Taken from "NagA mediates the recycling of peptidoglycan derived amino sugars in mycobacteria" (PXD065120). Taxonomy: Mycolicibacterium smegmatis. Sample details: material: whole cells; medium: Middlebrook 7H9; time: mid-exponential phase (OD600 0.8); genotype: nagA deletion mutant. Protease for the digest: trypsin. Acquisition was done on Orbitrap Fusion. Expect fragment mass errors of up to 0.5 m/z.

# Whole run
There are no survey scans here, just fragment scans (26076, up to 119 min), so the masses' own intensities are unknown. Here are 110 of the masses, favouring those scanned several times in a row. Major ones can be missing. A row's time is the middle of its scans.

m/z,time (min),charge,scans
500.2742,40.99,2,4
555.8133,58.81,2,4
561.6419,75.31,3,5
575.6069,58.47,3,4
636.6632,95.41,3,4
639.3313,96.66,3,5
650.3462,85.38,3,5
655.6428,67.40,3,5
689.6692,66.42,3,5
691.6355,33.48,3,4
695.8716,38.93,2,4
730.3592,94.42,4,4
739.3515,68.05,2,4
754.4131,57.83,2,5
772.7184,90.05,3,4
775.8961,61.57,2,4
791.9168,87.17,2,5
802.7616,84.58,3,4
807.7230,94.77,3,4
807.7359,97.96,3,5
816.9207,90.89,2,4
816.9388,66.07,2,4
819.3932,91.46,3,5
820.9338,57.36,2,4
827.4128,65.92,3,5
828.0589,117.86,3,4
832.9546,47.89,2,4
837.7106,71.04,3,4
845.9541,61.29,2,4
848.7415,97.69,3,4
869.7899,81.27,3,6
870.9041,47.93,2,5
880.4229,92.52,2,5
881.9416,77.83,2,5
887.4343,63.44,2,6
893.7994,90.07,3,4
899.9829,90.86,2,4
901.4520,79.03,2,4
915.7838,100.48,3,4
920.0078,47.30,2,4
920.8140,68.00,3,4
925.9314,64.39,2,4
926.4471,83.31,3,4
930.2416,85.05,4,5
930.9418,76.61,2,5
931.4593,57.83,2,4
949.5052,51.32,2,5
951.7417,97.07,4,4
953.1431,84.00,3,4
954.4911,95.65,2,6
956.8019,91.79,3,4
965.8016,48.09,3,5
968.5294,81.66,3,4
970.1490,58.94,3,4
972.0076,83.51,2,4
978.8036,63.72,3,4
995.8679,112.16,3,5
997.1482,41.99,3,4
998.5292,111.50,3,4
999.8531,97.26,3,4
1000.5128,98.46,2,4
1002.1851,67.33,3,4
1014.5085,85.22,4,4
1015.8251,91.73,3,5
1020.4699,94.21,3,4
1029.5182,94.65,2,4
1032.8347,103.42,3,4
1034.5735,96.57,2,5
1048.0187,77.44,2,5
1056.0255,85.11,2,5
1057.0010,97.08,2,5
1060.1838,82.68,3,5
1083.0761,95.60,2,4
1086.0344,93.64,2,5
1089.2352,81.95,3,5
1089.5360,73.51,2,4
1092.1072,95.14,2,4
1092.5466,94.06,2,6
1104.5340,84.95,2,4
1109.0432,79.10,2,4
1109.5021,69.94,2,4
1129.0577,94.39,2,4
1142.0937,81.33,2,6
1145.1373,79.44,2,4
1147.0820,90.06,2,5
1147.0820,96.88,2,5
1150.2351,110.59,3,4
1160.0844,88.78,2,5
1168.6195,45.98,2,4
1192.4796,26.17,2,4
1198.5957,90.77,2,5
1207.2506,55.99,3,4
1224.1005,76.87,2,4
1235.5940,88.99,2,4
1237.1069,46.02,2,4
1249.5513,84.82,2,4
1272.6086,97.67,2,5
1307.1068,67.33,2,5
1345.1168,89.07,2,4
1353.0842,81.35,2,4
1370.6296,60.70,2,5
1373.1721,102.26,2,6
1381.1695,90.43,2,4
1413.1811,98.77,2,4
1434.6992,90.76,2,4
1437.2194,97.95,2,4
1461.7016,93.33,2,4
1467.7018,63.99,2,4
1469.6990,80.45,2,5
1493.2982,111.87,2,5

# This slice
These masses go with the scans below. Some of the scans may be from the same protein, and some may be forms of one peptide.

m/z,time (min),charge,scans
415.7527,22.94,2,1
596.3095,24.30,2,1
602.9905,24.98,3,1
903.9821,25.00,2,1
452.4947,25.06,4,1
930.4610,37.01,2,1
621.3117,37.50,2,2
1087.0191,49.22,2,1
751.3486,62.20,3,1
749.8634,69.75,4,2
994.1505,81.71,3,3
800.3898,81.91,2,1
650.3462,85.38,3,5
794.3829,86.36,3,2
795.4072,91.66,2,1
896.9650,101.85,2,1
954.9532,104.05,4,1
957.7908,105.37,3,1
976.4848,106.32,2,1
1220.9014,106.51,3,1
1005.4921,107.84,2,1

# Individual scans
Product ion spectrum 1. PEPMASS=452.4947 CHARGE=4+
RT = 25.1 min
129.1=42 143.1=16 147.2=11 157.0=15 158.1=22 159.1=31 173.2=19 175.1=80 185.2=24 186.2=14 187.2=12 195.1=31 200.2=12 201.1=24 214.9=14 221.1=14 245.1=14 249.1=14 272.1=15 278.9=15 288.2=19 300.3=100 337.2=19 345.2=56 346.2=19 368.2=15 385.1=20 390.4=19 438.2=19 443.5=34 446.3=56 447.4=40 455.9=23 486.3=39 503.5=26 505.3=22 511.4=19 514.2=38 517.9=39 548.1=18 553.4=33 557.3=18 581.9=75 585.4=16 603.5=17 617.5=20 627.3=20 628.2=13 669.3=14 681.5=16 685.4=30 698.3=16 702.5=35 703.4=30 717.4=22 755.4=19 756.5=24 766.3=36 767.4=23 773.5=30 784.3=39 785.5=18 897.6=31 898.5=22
Explained peaks: 175.1 is y1 | 288.2 is y2 | 345.2 is y3 | 173.2 is y3++ | 446.3 is y4 | 702.5 is y7 | 773.5 is y8 | 455.9 is y9++ | 514.2 is b4 | 627.3 is b5 | 698.3 is b6 | 897.6 is b8 | 517.9 is b9++ | 553.4 is b10++ | 581.9 is b11++ | 617.5 is b12++ | 158.1 is y1-NH3 | 557.3 is y5-NH3 | 368.2 is b3-NH3 | 201.1 is a2 | 385.1 is b3 or b7++ | 681.5 is b13++ or b6-NH3 | 898.5 is b8 isotope
Top candidate: IDREIAAQHAGAQTGIR
Certainty: 99%
Source protein: Polyphosphate kinase (ppk, A0QUZ3)

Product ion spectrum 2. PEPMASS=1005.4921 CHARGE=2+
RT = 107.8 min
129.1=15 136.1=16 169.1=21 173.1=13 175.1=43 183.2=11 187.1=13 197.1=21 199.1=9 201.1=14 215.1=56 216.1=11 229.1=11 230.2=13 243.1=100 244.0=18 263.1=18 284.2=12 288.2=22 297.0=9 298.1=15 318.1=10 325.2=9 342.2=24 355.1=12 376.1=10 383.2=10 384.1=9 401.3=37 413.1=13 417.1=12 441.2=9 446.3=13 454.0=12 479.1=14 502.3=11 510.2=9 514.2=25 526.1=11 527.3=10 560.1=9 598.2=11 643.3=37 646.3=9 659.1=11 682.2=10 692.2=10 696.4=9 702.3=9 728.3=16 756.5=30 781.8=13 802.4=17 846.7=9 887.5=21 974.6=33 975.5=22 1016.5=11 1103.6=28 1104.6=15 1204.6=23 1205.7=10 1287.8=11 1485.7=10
Explained peaks: 175.1 is y1 | 288.2 is y2 | 401.3 is y3 | 514.2 is y4 | 643.3 is y5 | 756.5 is y6 | 887.5 is y7 | 974.6 is y8 | 1103.6 is y9 | 1204.6 is y10 | 243.1 is b2 | 342.2 is b3 | 383.2 is y3-H2O | 215.1 is a2 | 975.5 is y8 isotope | 1104.6 is y9 isotope | 1205.7 is y10 isotope
Top candidate: LEVSDDM[Oxidation]TESMLELLLR
Certainty: 99%
Source protein: Polyphosphate kinase (ppk, A0QUZ3)

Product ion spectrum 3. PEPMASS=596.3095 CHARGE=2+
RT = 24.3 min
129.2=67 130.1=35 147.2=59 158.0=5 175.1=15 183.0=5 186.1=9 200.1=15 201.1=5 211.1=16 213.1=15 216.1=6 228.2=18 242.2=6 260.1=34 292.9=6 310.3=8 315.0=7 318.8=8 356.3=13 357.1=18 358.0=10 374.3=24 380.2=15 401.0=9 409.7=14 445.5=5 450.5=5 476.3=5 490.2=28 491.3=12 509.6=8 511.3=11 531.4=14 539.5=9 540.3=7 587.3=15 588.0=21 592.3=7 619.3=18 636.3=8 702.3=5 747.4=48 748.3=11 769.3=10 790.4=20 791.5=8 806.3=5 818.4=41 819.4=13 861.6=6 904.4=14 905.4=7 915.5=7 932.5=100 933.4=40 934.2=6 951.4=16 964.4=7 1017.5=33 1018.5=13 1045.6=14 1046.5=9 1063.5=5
Explained peaks: 147.2 is y1 | 260.1 is y2 | 374.3 is y3 | 702.3 is y6 | 964.4 is y8 | 228.2 is b2 | 490.2 is b4 | 619.3 is b5 | 310.3 is b5++ | 747.4 is b6 | 818.4 is b7 | 932.5 is b8 | 1045.6 is b9 | 129.2 is y1-H2O | 242.2 is y2-H2O | 356.3 is y3-H2O | 211.1 is b2-NH3 | 915.5 is b8-NH3 | 200.1 is a2 | 790.4 is a7 | 357.1 is b3-H2O or y3-NH3 | 587.3 is precursor-H2O++ | 491.3 is b4 isotope | 748.3 is b6 isotope | 819.4 is b7 isotope | 933.4 is b8 isotope | 1046.5 is b9 isotope
Top candidate: ARFDEQANIK
Certainty: 99%
Source protein: Polyphosphate kinase (ppk, A0QUZ3)

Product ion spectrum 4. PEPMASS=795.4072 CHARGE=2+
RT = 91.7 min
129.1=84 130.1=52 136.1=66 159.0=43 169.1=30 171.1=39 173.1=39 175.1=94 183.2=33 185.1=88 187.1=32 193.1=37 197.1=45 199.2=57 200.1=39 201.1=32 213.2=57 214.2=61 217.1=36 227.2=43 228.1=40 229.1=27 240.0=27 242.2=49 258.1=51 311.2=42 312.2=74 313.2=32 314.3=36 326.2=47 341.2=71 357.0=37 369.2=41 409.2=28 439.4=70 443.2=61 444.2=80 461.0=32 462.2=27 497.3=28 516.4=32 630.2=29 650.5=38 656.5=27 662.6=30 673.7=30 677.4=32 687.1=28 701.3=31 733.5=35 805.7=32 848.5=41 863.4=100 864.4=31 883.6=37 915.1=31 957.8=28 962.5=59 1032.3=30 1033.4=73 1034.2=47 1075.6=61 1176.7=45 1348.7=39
Explained peaks: 175.1 is y1 | 444.2 is y4 | 630.2 is y5 | 701.3 is y6 | 848.5 is y7 | 962.5 is y8 | 1075.6 is y9 | 1348.7 is y12 | 242.2 is b2 | 311.2 is b3-H2O | 312.2 is b3-NH3 | 497.3 is b5-H2O | 214.2 is a2 | 159.0 is W immonium
Top candidate: QLSADLNFAWPTAR
Certainty: 99%
Source protein: Propionyl-CoA carboxylase beta chain (MSMEG_6391, A0R616)

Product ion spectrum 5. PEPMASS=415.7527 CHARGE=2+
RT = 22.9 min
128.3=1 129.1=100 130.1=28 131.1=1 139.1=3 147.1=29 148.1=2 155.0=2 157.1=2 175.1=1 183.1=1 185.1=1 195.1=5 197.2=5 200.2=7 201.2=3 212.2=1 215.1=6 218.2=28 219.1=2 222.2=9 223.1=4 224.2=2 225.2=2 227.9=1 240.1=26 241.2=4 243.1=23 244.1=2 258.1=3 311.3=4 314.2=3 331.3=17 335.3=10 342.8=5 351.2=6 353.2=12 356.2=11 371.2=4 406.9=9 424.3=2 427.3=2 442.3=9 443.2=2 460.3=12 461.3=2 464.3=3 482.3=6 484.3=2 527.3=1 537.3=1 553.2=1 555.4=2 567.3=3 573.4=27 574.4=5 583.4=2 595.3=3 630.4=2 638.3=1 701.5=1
Explained peaks: 147.1 is y1 | 218.2 is y2 | 331.3 is y3 | 460.3 is y4 | 573.4 is y5 | 351.2 is y6++ | 258.1 is b2 | 371.2 is b3 | 129.1 is y1-H2O | 200.2 is y2-H2O | 314.2 is y3-NH3 | 442.3 is y4-H2O | 240.1 is b2-H2O | 353.2 is b3-H2O | 482.3 is b4-H2O | 595.3 is b5-H2O | 406.9 is precursor-H2O++ | 461.3 is y4 isotope | 574.4 is y5 isotope
Top candidate: EKLELAK
Certainty: 99%
Source protein: Propionyl-CoA carboxylase beta chain (MSMEG_6391, A0R616)

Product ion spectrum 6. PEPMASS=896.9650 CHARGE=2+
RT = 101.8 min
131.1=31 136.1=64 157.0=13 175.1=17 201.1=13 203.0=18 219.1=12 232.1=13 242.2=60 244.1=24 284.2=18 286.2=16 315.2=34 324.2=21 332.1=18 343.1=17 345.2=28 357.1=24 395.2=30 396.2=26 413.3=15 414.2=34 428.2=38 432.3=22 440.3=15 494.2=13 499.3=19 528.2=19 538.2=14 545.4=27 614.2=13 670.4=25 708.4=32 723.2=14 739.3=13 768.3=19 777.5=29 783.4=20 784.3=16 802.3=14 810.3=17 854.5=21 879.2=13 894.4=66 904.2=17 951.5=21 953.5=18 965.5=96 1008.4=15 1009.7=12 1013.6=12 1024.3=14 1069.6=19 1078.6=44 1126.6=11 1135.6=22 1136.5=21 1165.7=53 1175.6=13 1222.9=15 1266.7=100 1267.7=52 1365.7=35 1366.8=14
Explained peaks: 175.1 is y1 | 232.1 is y2 | 345.2 is y3 | 545.4 is y5 | 708.4 is y6 | 894.4 is y7 | 965.5 is y8 | 1078.6 is y9 | 1165.7 is y10 | 1266.7 is y11 | 1365.7 is y12 | 242.2 is b2 | 357.1 is b3 | 428.2 is b4 | 499.3 is a5 | 136.1 is Y immonium | 1267.7 is y11 isotope | 1366.8 is y12 isotope
Top candidate: IQDAVTSLAWYAELGR
Certainty: 99%
Source protein: Propionyl-CoA carboxylase beta chain (MSMEG_6391, A0R616)

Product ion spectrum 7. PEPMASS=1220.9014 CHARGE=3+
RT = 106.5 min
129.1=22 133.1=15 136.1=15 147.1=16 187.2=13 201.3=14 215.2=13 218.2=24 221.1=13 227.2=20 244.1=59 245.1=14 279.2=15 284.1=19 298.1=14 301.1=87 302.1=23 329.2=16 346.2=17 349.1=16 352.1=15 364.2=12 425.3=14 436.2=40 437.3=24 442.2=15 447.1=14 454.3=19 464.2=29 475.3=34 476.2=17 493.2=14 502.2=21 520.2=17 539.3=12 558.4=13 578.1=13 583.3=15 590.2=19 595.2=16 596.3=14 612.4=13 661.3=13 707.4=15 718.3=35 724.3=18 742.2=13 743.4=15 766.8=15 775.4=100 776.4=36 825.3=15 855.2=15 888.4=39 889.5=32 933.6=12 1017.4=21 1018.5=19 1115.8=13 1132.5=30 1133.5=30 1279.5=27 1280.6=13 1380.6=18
Explained peaks: 147.1 is y1 | 218.2 is y2 | 346.2 is y3 | 475.3 is y4 | 590.2 is y5 | 661.3 is y6 | 718.3 is y7 | 775.4 is y8 | 888.4 is y9 | 1017.4 is y10 | 1132.5 is y11 | 1279.5 is y12 | 1380.6 is y13 | 244.1 is b2 | 301.1 is b3 | 464.2 is b4 | 595.2 is b5 | 855.2 is b7 | 129.1 is y1-H2O | 329.2 is y3-NH3 | 284.1 is b3-NH3 | 447.1 is b4-NH3 | 724.3 is b6-H2O | 436.2 is a4 | 742.2 is b6 or y21+++ | 136.1 is Y immonium | 776.4 is y8 isotope | 1280.6 is y12 isotope
Top candidate: DQGYMFITGPDVIKDVTGEDVTFDELGGADEQAK
Certainty: 99%
Source protein: Propionyl-CoA carboxylase beta chain (MSMEG_6391, A0R616)

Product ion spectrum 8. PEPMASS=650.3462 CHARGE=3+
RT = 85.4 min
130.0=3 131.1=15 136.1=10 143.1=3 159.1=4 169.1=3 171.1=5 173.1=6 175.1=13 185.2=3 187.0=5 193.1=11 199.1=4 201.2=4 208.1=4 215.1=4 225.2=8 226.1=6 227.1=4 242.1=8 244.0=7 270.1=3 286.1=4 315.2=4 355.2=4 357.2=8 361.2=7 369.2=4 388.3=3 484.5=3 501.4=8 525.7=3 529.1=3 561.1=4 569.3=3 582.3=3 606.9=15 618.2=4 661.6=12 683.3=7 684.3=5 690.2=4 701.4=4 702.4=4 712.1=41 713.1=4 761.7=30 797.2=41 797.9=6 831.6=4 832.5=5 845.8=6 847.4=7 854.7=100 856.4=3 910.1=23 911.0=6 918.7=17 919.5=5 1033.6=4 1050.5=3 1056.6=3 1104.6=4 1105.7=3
Compared with scan 6, this peptide measures about 156.10 Da heavier. The peaks in common include that scan's b2, b3 and y1. Shifted by that mass: scan 6's y2 to 388.3 (y3 here), y3 to 501.4 (y4 here), y5 to 701.4 (y6 here), y7 to 1050.5 (y8 here).
Explained peaks: 175.1 is y1 | 388.3 is y3 | 501.4 is y4 | 701.4 is y6 | 1050.5 is y8 | 661.6 is y11++ | 712.1 is y12++ | 761.7 is y13++ | 797.2 is y14++ | 854.7 is y15++ | 918.7 is y16++ | 242.1 is b2 | 357.2 is b3 | 847.4 is y7-NH3 | 606.9 is y16-H2O+++ | 225.2 is b2-NH3 | 136.1 is Y immonium | 159.1 is W immonium
Top candidate: IQDAVTSLAWYAELGRR
Certainty: 99%
Source protein: Propionyl-CoA carboxylase beta chain (MSMEG_6391, A0R616)

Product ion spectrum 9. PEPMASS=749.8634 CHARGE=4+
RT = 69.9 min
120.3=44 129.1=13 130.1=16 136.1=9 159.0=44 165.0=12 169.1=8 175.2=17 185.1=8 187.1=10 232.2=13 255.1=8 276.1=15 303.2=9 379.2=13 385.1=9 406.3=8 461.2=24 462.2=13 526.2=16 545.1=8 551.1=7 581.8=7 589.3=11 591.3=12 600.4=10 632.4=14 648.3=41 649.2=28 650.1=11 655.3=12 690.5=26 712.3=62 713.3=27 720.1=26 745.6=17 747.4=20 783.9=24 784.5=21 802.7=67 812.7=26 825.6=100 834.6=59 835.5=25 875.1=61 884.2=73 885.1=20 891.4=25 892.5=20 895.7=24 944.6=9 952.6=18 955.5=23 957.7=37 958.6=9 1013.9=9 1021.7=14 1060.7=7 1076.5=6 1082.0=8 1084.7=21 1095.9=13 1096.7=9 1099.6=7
Explained peaks: 175.2 is y1 | 232.2 is y2 | 379.2 is y3 | 526.2 is y4 | 655.3 is y5 | 712.3 is y6 | 406.3 is y7++ | 955.5 is y9 | 159.0 is b2 | 600.4 is b6 | 952.6 is b10 | 1099.6 is b11 | 720.1 is b14++ | 783.9 is b15++ | 834.6 is b16++ | 884.2 is b17++ | 957.7 is b18++ | 1021.7 is b19++ | 825.6 is b16-H2O++ | 875.1 is b17-H2O++ | 1084.7 is b21-H2O++ | 745.6 is precursor-H2O++++ | 120.3 is F immonium | 713.3 is y6 isotope
Top candidate: GTIDGRPVGVFSHDQTVFQGSVGEM[Oxidation]FGR
Certainty: 99%
Source protein: Propionyl-CoA carboxylase beta chain (MSMEG_6391, A0R616)

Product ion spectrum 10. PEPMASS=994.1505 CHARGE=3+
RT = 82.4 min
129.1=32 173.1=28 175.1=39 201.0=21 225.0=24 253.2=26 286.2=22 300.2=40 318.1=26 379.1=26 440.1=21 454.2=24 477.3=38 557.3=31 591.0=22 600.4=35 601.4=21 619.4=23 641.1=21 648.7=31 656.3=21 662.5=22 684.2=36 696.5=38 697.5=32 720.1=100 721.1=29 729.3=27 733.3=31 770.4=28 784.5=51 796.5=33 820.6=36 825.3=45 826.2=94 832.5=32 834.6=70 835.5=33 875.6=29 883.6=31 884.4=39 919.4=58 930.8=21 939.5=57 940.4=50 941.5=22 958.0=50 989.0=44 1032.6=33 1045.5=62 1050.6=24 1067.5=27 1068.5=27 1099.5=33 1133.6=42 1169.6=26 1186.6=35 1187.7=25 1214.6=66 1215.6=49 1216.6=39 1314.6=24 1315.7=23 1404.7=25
Against scan 9, the neutral mass is about 15.99 Da lighter. The peaks in common include that scan's b6, b11, b14++, b16++, b17++, b18++, y1 and y3. Shifted by that mass: that scan's y6 to 696.5, y9 to 939.5.
Explained peaks: 175.1 is y1 | 379.1 is y3 | 696.5 is y6 | 939.5 is y9 | 1067.5 is y10 | 1214.6 is y11 | 729.3 is y20+++ | 600.4 is b6 | 796.5 is b8 | 477.3 is b10++ | 1099.5 is b11 | 1186.6 is b12 | 662.5 is b13++ | 720.1 is b14++ | 834.6 is b16++ | 884.4 is b17++ | 958.0 is b18++ | 1169.6 is b12-NH3 | 1187.7 is b12 isotope | 1215.6 is y11 isotope
Top candidate: GTIDGRPVGVFSHDQTVFQGSVGEMFGR
Certainty: 99%
Source protein: Propionyl-CoA carboxylase beta chain (MSMEG_6391, A0R616)

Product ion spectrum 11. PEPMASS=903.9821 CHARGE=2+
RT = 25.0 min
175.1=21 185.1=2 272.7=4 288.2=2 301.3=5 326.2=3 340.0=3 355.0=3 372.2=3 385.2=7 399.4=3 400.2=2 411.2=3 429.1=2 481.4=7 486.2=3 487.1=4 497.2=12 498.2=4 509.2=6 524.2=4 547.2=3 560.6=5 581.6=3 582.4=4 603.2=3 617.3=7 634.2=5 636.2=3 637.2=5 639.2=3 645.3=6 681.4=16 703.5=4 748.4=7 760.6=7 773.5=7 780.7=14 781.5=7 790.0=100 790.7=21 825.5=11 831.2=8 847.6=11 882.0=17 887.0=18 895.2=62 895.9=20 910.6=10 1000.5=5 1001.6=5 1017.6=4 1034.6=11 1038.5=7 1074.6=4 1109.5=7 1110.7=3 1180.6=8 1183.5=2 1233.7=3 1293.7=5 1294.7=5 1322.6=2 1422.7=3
The same neutral mass as scan 1, at another charge and at about the same time. Shared peaks include scan 1's y1, y2 and y8.
Explained peaks: 175.1 is y1 | 288.2 is y2 | 645.3 is y6 | 773.5 is y8 | 910.6 is y9 | 1038.5 is y10 | 1109.5 is y11 | 1180.6 is y12 | 1293.7 is y13 | 1422.7 is y14 | 790.0 is y15++ | 847.6 is y16++ | 385.2 is b3 | 1034.6 is b9 | 1233.7 is b12 | 497.2 is b4-NH3 | 681.4 is b6-NH3 | 1017.6 is b9-NH3 | 486.2 is a4 | 895.2 is precursor-H2O++ | 895.9 is precursor-NH3++ | 498.2 is b4-NH3 isotope | 1294.7 is y13 isotope
Top candidate: IDREIAAQHAGAQTGIR
Certainty: 99%
Source protein: Polyphosphate kinase (ppk, A0QUZ3)

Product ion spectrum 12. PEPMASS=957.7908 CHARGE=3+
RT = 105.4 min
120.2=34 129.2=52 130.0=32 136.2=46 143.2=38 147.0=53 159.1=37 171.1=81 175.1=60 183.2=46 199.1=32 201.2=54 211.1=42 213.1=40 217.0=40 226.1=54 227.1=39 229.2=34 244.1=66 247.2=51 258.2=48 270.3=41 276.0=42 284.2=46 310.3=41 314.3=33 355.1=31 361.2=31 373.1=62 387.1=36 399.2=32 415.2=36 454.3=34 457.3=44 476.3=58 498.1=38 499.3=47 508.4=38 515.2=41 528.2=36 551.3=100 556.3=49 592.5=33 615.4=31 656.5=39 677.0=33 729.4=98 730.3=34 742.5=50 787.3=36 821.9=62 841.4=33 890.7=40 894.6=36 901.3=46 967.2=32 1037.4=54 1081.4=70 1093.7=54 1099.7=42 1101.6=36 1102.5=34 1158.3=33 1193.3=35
Explained peaks: 147.0 is y1 | 276.0 is y2 | 476.3 is y4 | 729.4 is y7 | 1101.6 is y11 | 787.3 is b6 | 120.2 is F immonium | 136.2 is Y immonium | 730.3 is y7 isotope
Top candidate: FC[Carbamidomethyl]DSYNLPLVFVVDTPGAM[Oxidation]PGVAEEK
Certainty: 90%
Source protein: Propionyl-CoA carboxylase beta chain (MSMEG_6391, A0R616)

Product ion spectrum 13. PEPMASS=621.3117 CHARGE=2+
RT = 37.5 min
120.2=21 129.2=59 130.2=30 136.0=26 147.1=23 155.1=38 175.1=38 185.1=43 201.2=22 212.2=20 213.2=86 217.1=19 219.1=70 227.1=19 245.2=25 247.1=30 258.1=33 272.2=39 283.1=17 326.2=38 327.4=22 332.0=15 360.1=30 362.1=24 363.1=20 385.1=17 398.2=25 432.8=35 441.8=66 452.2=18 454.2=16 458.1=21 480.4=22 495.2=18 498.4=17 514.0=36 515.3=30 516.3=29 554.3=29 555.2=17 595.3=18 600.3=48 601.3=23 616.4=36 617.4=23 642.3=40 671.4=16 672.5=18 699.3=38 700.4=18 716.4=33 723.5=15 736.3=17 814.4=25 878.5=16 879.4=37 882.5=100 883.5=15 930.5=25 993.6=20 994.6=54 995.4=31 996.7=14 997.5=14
Explained peaks: 147.1 is y1 | 600.3 is y5 | 671.4 is y6 | 882.5 is y8 | 441.8 is y8++ | 245.2 is b2 | 360.1 is b3 | 642.3 is b6 | 227.1 is b2-H2O | 554.3 is b5-NH3 | 217.1 is a2 | 332.0 is a3 | 601.3 is y5 isotope | 883.5 is y8 isotope
Top candidate: FPDPNAPEVQK
Certainty: 99%
Source protein: Propionyl-CoA carboxylase beta chain (MSMEG_6391, A0R616)

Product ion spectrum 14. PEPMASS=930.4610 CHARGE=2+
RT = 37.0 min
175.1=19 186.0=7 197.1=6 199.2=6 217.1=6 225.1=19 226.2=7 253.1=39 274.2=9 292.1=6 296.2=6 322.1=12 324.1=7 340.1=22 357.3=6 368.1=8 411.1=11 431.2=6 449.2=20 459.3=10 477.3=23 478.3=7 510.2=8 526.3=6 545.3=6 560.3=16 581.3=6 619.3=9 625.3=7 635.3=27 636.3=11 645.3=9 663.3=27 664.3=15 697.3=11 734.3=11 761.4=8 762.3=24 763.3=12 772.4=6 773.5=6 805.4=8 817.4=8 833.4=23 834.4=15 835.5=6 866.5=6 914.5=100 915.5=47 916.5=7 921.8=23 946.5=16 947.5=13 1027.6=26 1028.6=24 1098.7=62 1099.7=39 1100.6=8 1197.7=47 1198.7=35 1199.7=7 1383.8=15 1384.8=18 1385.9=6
Explained peaks: 175.1 is y1 | 274.2 is y2 | 560.3 is y5 | 817.4 is y7 | 914.5 is y8 | 1027.6 is y9 | 1098.7 is y10 | 1197.7 is y11 | 1383.8 is y12 | 253.1 is b2 | 340.1 is b3 | 477.3 is b4 | 663.3 is b5 | 762.3 is b6 | 833.4 is b7 | 946.5 is b8 | 357.3 is y3-H2O | 322.1 is b3-H2O | 459.3 is b4-H2O | 645.3 is b5-H2O | 225.1 is a2 | 449.2 is a4 | 635.3 is a5 | 734.3 is a6 | 805.4 is a7 | 478.3 is b4 isotope | 664.3 is b5 isotope | 763.3 is b6 isotope | 834.4 is b7 isotope | 915.5 is y8 isotope | 1099.7 is y10 isotope | 1198.7 is y11 isotope
Top candidate: HDSHWVALPQEGQTVR
Certainty: 99%
Source protein: Polyphosphate kinase (ppk, A0QUZ3)

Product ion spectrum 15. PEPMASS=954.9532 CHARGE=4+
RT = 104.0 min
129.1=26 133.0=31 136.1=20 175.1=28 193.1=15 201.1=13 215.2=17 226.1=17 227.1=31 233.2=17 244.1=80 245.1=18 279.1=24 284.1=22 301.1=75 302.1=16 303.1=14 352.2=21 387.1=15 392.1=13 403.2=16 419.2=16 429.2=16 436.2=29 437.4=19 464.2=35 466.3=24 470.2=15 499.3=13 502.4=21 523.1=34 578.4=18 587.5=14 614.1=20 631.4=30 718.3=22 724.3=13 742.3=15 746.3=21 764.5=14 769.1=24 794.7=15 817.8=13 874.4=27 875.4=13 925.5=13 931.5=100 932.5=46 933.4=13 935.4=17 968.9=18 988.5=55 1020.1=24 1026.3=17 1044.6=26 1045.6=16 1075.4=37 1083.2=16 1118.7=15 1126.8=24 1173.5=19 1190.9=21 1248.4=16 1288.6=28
Against scan 7, the neutral mass is about 156.10 Da heavier. Recurring here: that scan's b2, b3 and b4. Shifted by that mass: that scan's y3 to 502.4 (y4 here), y4 to 631.4 (y5 here), y5 to 746.3 (y6 here), y7 to 874.4 (y8 here), y8 to 931.5 (y9 here).
Explained peaks: 175.1 is y1 | 502.4 is y4 | 631.4 is y5 | 746.3 is y6 | 874.4 is y8 | 931.5 is y9 | 466.3 is y9++ | 1044.6 is y10 | 523.1 is y10++ | 1173.5 is y11 | 587.5 is y11++ | 1288.6 is y12 | 718.3 is y13++ | 769.1 is y14++ | 1126.8 is y21++ | 1190.9 is y22++ | 988.5 is y28+++ | 1075.4 is y30+++ | 244.1 is b2 | 301.1 is b3 | 464.2 is b4 | 742.3 is b6 | 226.1 is b2-H2O | 227.1 is b2-NH3 | 284.1 is b3-NH3 | 724.3 is b6-H2O | 436.2 is a4 | 136.1 is Y immonium | 875.4 is y8 isotope | 932.5 is y9 isotope | 1045.6 is y10 isotope
Top candidate: DQGYMFITGPDVIKDVTGEDVTFDELGGADEQAKR
Certainty: 99%
Source protein: Propionyl-CoA carboxylase beta chain (MSMEG_6391, A0R616)

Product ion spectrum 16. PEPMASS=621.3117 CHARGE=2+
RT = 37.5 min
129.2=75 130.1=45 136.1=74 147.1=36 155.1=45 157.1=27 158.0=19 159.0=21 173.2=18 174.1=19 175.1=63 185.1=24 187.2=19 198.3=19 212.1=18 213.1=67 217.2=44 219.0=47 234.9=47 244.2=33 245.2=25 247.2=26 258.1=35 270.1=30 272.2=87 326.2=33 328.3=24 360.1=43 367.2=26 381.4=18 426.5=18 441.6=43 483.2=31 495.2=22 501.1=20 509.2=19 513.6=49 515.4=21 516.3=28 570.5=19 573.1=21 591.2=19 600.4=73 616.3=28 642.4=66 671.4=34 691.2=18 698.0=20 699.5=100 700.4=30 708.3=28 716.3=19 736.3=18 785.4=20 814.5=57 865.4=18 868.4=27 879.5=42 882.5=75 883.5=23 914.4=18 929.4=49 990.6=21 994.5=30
The same precursor as scan 13 and at about the same time. Shared peaks include that scan's b2, b3, b6, y1, y5, y6 and y8.
Explained peaks: 147.1 is y1 | 600.4 is y5 | 671.4 is y6 | 785.4 is y7 | 882.5 is y8 | 245.2 is b2 | 360.1 is b3 | 642.4 is b6 | 868.4 is b8 | 129.2 is y1-H2O | 865.4 is y8-NH3 | 217.2 is a2 | 883.5 is y8 isotope
Top candidate: FPDPNAPEVQK
Certainty: 98%
Source protein: Propionyl-CoA carboxylase beta chain (MSMEG_6391, A0R616)

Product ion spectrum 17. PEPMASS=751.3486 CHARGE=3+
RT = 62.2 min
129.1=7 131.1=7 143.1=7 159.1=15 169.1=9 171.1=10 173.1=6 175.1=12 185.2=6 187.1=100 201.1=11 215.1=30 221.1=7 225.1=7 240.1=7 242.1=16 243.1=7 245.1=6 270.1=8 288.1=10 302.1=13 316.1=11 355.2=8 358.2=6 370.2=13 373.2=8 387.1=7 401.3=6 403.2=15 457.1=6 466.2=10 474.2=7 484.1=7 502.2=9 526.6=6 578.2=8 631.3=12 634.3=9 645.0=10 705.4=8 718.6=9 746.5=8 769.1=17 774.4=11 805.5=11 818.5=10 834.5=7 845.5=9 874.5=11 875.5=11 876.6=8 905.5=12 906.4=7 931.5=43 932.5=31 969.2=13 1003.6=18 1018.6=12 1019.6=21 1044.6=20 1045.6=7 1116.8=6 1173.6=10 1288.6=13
Relative to scan 15, the neutral mass is about 1564.76 Da lighter. Recurring here: scan 15's y6, y8, y9, y9++, y10, y11, y12 and y14++.
Explained peaks: 175.1 is y1 | 631.3 is y5 | 746.5 is y6 | 874.5 is y8 | 931.5 is y9 | 466.2 is y9++ | 1044.6 is y10 | 1173.6 is y11 | 1288.6 is y12 | 645.0 is y12++ | 769.1 is y14++ | 818.5 is y15++ | 969.2 is y18++ | 1019.6 is y19++ | 215.1 is b2 | 316.1 is b3 | 373.2 is b4 | 355.2 is b4-H2O | 484.1 is b5-H2O | 187.1 is a2 | 288.1 is a3 | 474.2 is a5 | 502.2 is b5 or y4 | 718.6 is y13++ or b14++ | 932.5 is y9 isotope | 1045.6 is y10 isotope
Top candidate: DVTGEDVTFDELGGADEQAKR
Certainty: 99%
Source protein: Propionyl-CoA carboxylase beta chain (MSMEG_6391, A0R616)

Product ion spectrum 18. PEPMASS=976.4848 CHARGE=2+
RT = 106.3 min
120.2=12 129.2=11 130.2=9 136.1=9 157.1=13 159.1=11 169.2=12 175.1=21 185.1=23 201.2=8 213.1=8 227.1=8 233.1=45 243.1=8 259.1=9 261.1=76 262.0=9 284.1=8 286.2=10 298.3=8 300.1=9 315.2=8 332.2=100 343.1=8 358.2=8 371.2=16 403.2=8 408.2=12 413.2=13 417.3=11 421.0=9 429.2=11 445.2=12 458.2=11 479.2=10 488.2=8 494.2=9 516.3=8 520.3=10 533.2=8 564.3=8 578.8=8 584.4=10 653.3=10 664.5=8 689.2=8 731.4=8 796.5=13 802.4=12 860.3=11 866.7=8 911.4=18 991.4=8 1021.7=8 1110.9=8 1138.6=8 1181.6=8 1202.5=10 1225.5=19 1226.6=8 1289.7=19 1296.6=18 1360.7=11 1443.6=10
Explained peaks: 175.1 is y1 | 584.4 is y4 | 731.4 is y5 | 860.3 is y6 | 1202.5 is y9 | 1289.7 is y10 | 1360.7 is y11 | 261.1 is b2 | 332.2 is b3 | 445.2 is b4 | 157.1 is y1-H2O | 403.2 is y3-H2O | 243.1 is b2-H2O | 315.2 is b3-NH3 | 233.1 is a2 | 417.3 is a4 | 564.3 is a5 | 136.1 is Y immonium
Top candidate: FLAIFASNLDEFYM[Oxidation]VR
Certainty: 99%
Source protein: Polyphosphate kinase (ppk, A0QUZ3)

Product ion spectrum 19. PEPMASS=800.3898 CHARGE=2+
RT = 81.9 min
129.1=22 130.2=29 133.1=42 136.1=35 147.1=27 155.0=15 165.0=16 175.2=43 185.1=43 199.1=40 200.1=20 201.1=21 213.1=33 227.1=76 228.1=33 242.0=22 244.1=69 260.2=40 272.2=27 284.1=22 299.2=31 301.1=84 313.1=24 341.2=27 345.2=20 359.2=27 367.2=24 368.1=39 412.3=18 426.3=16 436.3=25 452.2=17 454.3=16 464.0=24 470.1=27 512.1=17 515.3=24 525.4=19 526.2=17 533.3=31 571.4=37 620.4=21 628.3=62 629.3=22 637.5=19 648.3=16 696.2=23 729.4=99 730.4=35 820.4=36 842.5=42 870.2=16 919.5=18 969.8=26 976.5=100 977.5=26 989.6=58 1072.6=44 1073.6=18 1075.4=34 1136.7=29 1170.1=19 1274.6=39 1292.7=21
Compared with scan 7, the neutral mass is about 2060.92 Da lighter. The peaks in common include that scan's b2, b3, b4 and y1.
Explained peaks: 147.1 is y1 | 260.2 is y2 | 359.2 is y3 | 571.4 is y5 | 628.3 is y6 | 729.4 is y7 | 842.5 is y8 | 989.6 is y9 | 1136.7 is y10 | 244.1 is b2 | 301.1 is b3 | 464.0 is b4 | 129.1 is y1-H2O | 341.2 is y3-H2O | 227.1 is b2-NH3 | 284.1 is b3-NH3 | 436.3 is a4 | 136.1 is Y immonium | 629.3 is y6 isotope | 730.4 is y7 isotope
Top candidate: DQGYM[Oxidation]FITGPDVIK
Certainty: 99%
Source protein: Propionyl-CoA carboxylase beta chain (MSMEG_6391, A0R616)

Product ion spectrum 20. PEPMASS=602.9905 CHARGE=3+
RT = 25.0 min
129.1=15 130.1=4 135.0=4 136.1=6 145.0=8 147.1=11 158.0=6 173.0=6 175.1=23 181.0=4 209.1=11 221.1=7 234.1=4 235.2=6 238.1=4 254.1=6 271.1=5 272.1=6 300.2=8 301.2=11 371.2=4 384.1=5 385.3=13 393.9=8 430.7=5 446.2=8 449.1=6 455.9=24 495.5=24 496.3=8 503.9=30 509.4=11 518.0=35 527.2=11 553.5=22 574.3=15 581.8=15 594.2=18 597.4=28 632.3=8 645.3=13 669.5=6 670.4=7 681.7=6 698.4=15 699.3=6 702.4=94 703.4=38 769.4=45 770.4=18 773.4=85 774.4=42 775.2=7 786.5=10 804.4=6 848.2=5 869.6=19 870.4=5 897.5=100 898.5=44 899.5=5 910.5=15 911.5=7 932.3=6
Same neutral mass as scan 1, at another charge and at about the same time. The peaks in common include that scan's b8, b9++, b10++, y1, y4, y7, y8 and y9++.
Explained peaks: 175.1 is y1 | 446.2 is y4 | 574.3 is y5 | 645.3 is y6 | 702.4 is y7 | 773.4 is y8 | 910.5 is y9 | 455.9 is y9++ | 527.2 is y15+++ | 698.4 is b6 | 769.4 is b7 | 897.5 is b8 | 518.0 is b9++ | 553.5 is b10++ | 271.1 is y2-NH3 | 670.4 is a6 | 385.3 is b3 or b7++ | 581.8 is b11++ or y12-H2O++ | 597.4 is precursor-H2O+++ | 699.3 is b6 isotope | 703.4 is y7 isotope | 770.4 is b7 isotope | 774.4 is y8 isotope | 898.5 is b8 isotope | 911.5 is y9 isotope
Top candidate: IDREIAAQHAGAQTGIR
Certainty: 99%
Source protein: Polyphosphate kinase (ppk, A0QUZ3)

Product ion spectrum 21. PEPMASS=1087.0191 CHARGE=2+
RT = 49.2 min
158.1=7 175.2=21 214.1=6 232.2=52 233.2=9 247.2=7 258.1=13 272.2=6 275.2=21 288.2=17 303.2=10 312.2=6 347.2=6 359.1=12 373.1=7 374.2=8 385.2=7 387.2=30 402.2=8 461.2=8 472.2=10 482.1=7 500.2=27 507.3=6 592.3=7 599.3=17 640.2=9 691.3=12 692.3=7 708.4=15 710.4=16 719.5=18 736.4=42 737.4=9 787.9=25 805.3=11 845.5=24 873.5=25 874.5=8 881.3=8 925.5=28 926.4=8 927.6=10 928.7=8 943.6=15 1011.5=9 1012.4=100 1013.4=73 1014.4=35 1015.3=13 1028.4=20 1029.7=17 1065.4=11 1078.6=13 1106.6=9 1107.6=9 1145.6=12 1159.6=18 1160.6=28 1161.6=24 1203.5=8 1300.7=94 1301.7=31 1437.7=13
Explained peaks: 175.2 is y1 | 303.2 is y2 | 402.2 is y3 | 925.5 is y8 | 1203.5 is y10 | 1300.7 is y11 | 1437.7 is y12 | 719.5 is y12++ | 787.9 is y13++ | 943.6 is y16++ | 1029.7 is y18++ | 288.2 is b3 | 387.2 is b4 | 500.2 is b5 | 599.3 is b6 | 736.4 is b7 | 873.5 is b8 | 158.1 is y1-NH3 | 385.2 is y3-NH3 | 710.4 is y12-H2O++ | 482.1 is b5-H2O | 359.1 is a4 | 708.4 is a7 | 845.5 is a8 | 737.4 is b7 isotope | 874.5 is b8 isotope | 926.4 is y8 isotope | 1301.7 is y11 isotope
Top candidate: DGDVLVHHPYDSFSTTVQR
Certainty: 99%
Source protein: Polyphosphate kinase (ppk, A0QUZ3)

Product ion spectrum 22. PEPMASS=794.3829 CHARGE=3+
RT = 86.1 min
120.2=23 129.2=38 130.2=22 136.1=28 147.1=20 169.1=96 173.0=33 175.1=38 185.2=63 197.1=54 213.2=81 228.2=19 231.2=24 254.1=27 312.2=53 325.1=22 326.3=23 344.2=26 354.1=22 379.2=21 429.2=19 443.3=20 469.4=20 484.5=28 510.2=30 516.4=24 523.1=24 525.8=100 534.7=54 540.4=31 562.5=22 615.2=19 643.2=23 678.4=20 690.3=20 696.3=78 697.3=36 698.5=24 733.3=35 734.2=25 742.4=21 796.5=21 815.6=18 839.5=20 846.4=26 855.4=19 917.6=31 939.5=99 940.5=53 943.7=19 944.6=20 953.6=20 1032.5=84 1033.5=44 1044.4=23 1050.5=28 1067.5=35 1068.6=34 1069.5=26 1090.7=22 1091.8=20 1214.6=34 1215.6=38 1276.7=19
Against scan 10, the neutral mass is about 599.30 Da lighter. The peaks in common include scan 10's y1, y3, y6, y9, y10 and y11. Moved by the same mass: scan 10's b8 to 197.1 (b2 here).
Explained peaks: 175.1 is y1 | 379.2 is y3 | 510.2 is y4 | 696.3 is y6 | 939.5 is y9 | 1067.5 is y10 | 1214.6 is y11 | 197.1 is b2 | 254.1 is b3 | 839.5 is b8 | 484.5 is b9++ | 678.4 is y6-H2O | 169.1 is a2 | 534.7 is b10++ or y10++ | 1050.5 is b10-H2O or y10-NH3 | 120.2 is F immonium | 697.3 is y6 isotope | 940.5 is y9 isotope
Top candidate: PVGVFSHDQTVFQGSVGEMFGR
Certainty: 99%
Source protein: Propionyl-CoA carboxylase beta chain (MSMEG_6391, A0R616)

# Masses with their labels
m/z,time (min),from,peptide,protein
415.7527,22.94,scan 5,EKLELAK,Propionyl-CoA carboxylase beta chain (A0R616)
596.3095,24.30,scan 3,ARFDEQANIK,ppk
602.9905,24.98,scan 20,IDREIAAQHAGAQTGIR,ppk
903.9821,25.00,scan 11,IDREIAAQHAGAQTGIR,ppk
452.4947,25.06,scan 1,IDREIAAQHAGAQTGIR,ppk
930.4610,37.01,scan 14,HDSHWVALPQEGQTVR,ppk
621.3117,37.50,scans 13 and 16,FPDPNAPEVQK,Propionyl-CoA carboxylase beta chain (A0R616)
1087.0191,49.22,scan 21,DGDVLVHHPYDSFSTTVQR,ppk
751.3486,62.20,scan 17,DVTGEDVTFDELGGADEQAKR,Propionyl-CoA carboxylase beta chain (A0R616)
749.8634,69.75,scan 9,GTIDGRPVGVFSHDQTVFQGSVGEM[Oxidation]FGR,Propionyl-CoA carboxylase beta chain (A0R616)
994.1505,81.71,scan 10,GTIDGRPVGVFSHDQTVFQGSVGEMFGR,Propionyl-CoA carboxylase beta chain (A0R616)
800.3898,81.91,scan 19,DQGYM[Oxidation]FITGPDVIK,Propionyl-CoA carboxylase beta chain (A0R616)
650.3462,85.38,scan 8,IQDAVTSLAWYAELGRR,Propionyl-CoA carboxylase beta chain (A0R616)
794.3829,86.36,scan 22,PVGVFSHDQTVFQGSVGEMFGR,Propionyl-CoA carboxylase beta chain (A0R616)
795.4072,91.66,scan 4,QLSADLNFAWPTAR,Propionyl-CoA carboxylase beta chain (A0R616)
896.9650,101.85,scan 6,IQDAVTSLAWYAELGR,Propionyl-CoA carboxylase beta chain (A0R616)
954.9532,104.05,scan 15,DQGYMFITGPDVIKDVTGEDVTFDELGGADEQAKR,Propionyl-CoA carboxylase beta chain (A0R616)
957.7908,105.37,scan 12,FC[Carbamidomethyl]DSYNLPLVFVVDTPGAM[Oxidation]PGVAEEK,Propionyl-CoA carboxylase beta chain (A0R616)
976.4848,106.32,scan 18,FLAIFASNLDEFYM[Oxidation]VR,ppk
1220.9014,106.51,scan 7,DQGYMFITGPDVIKDVTGEDVTFDELGGADEQAK,Propionyl-CoA carboxylase beta chain (A0R616)
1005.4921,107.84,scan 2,LEVSDDM[Oxidation]TESMLELLLR,ppk

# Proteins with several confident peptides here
- Scans 1, 2, 3, 11, 14, 18, 20 and 21: 6 peptides of Polyphosphate kinase (ppk, A0QUZ3). These scans cover residues 90-105, 315-331, 391-409, 458-467, 572-588 and 708-723 of its 736 residues.
- Scans 4, 5, 6, 7, 8, 9, 10, 12, 13, 15, 16, 17, 19 and 22: 12 peptides of Propionyl-CoA carboxylase beta chain (MSMEG_6391, A0R616). These scans cover residues 15-21, 79-106, 133-149, 186-220, 348-373, 414-427 and 444-454 of its 517 residues.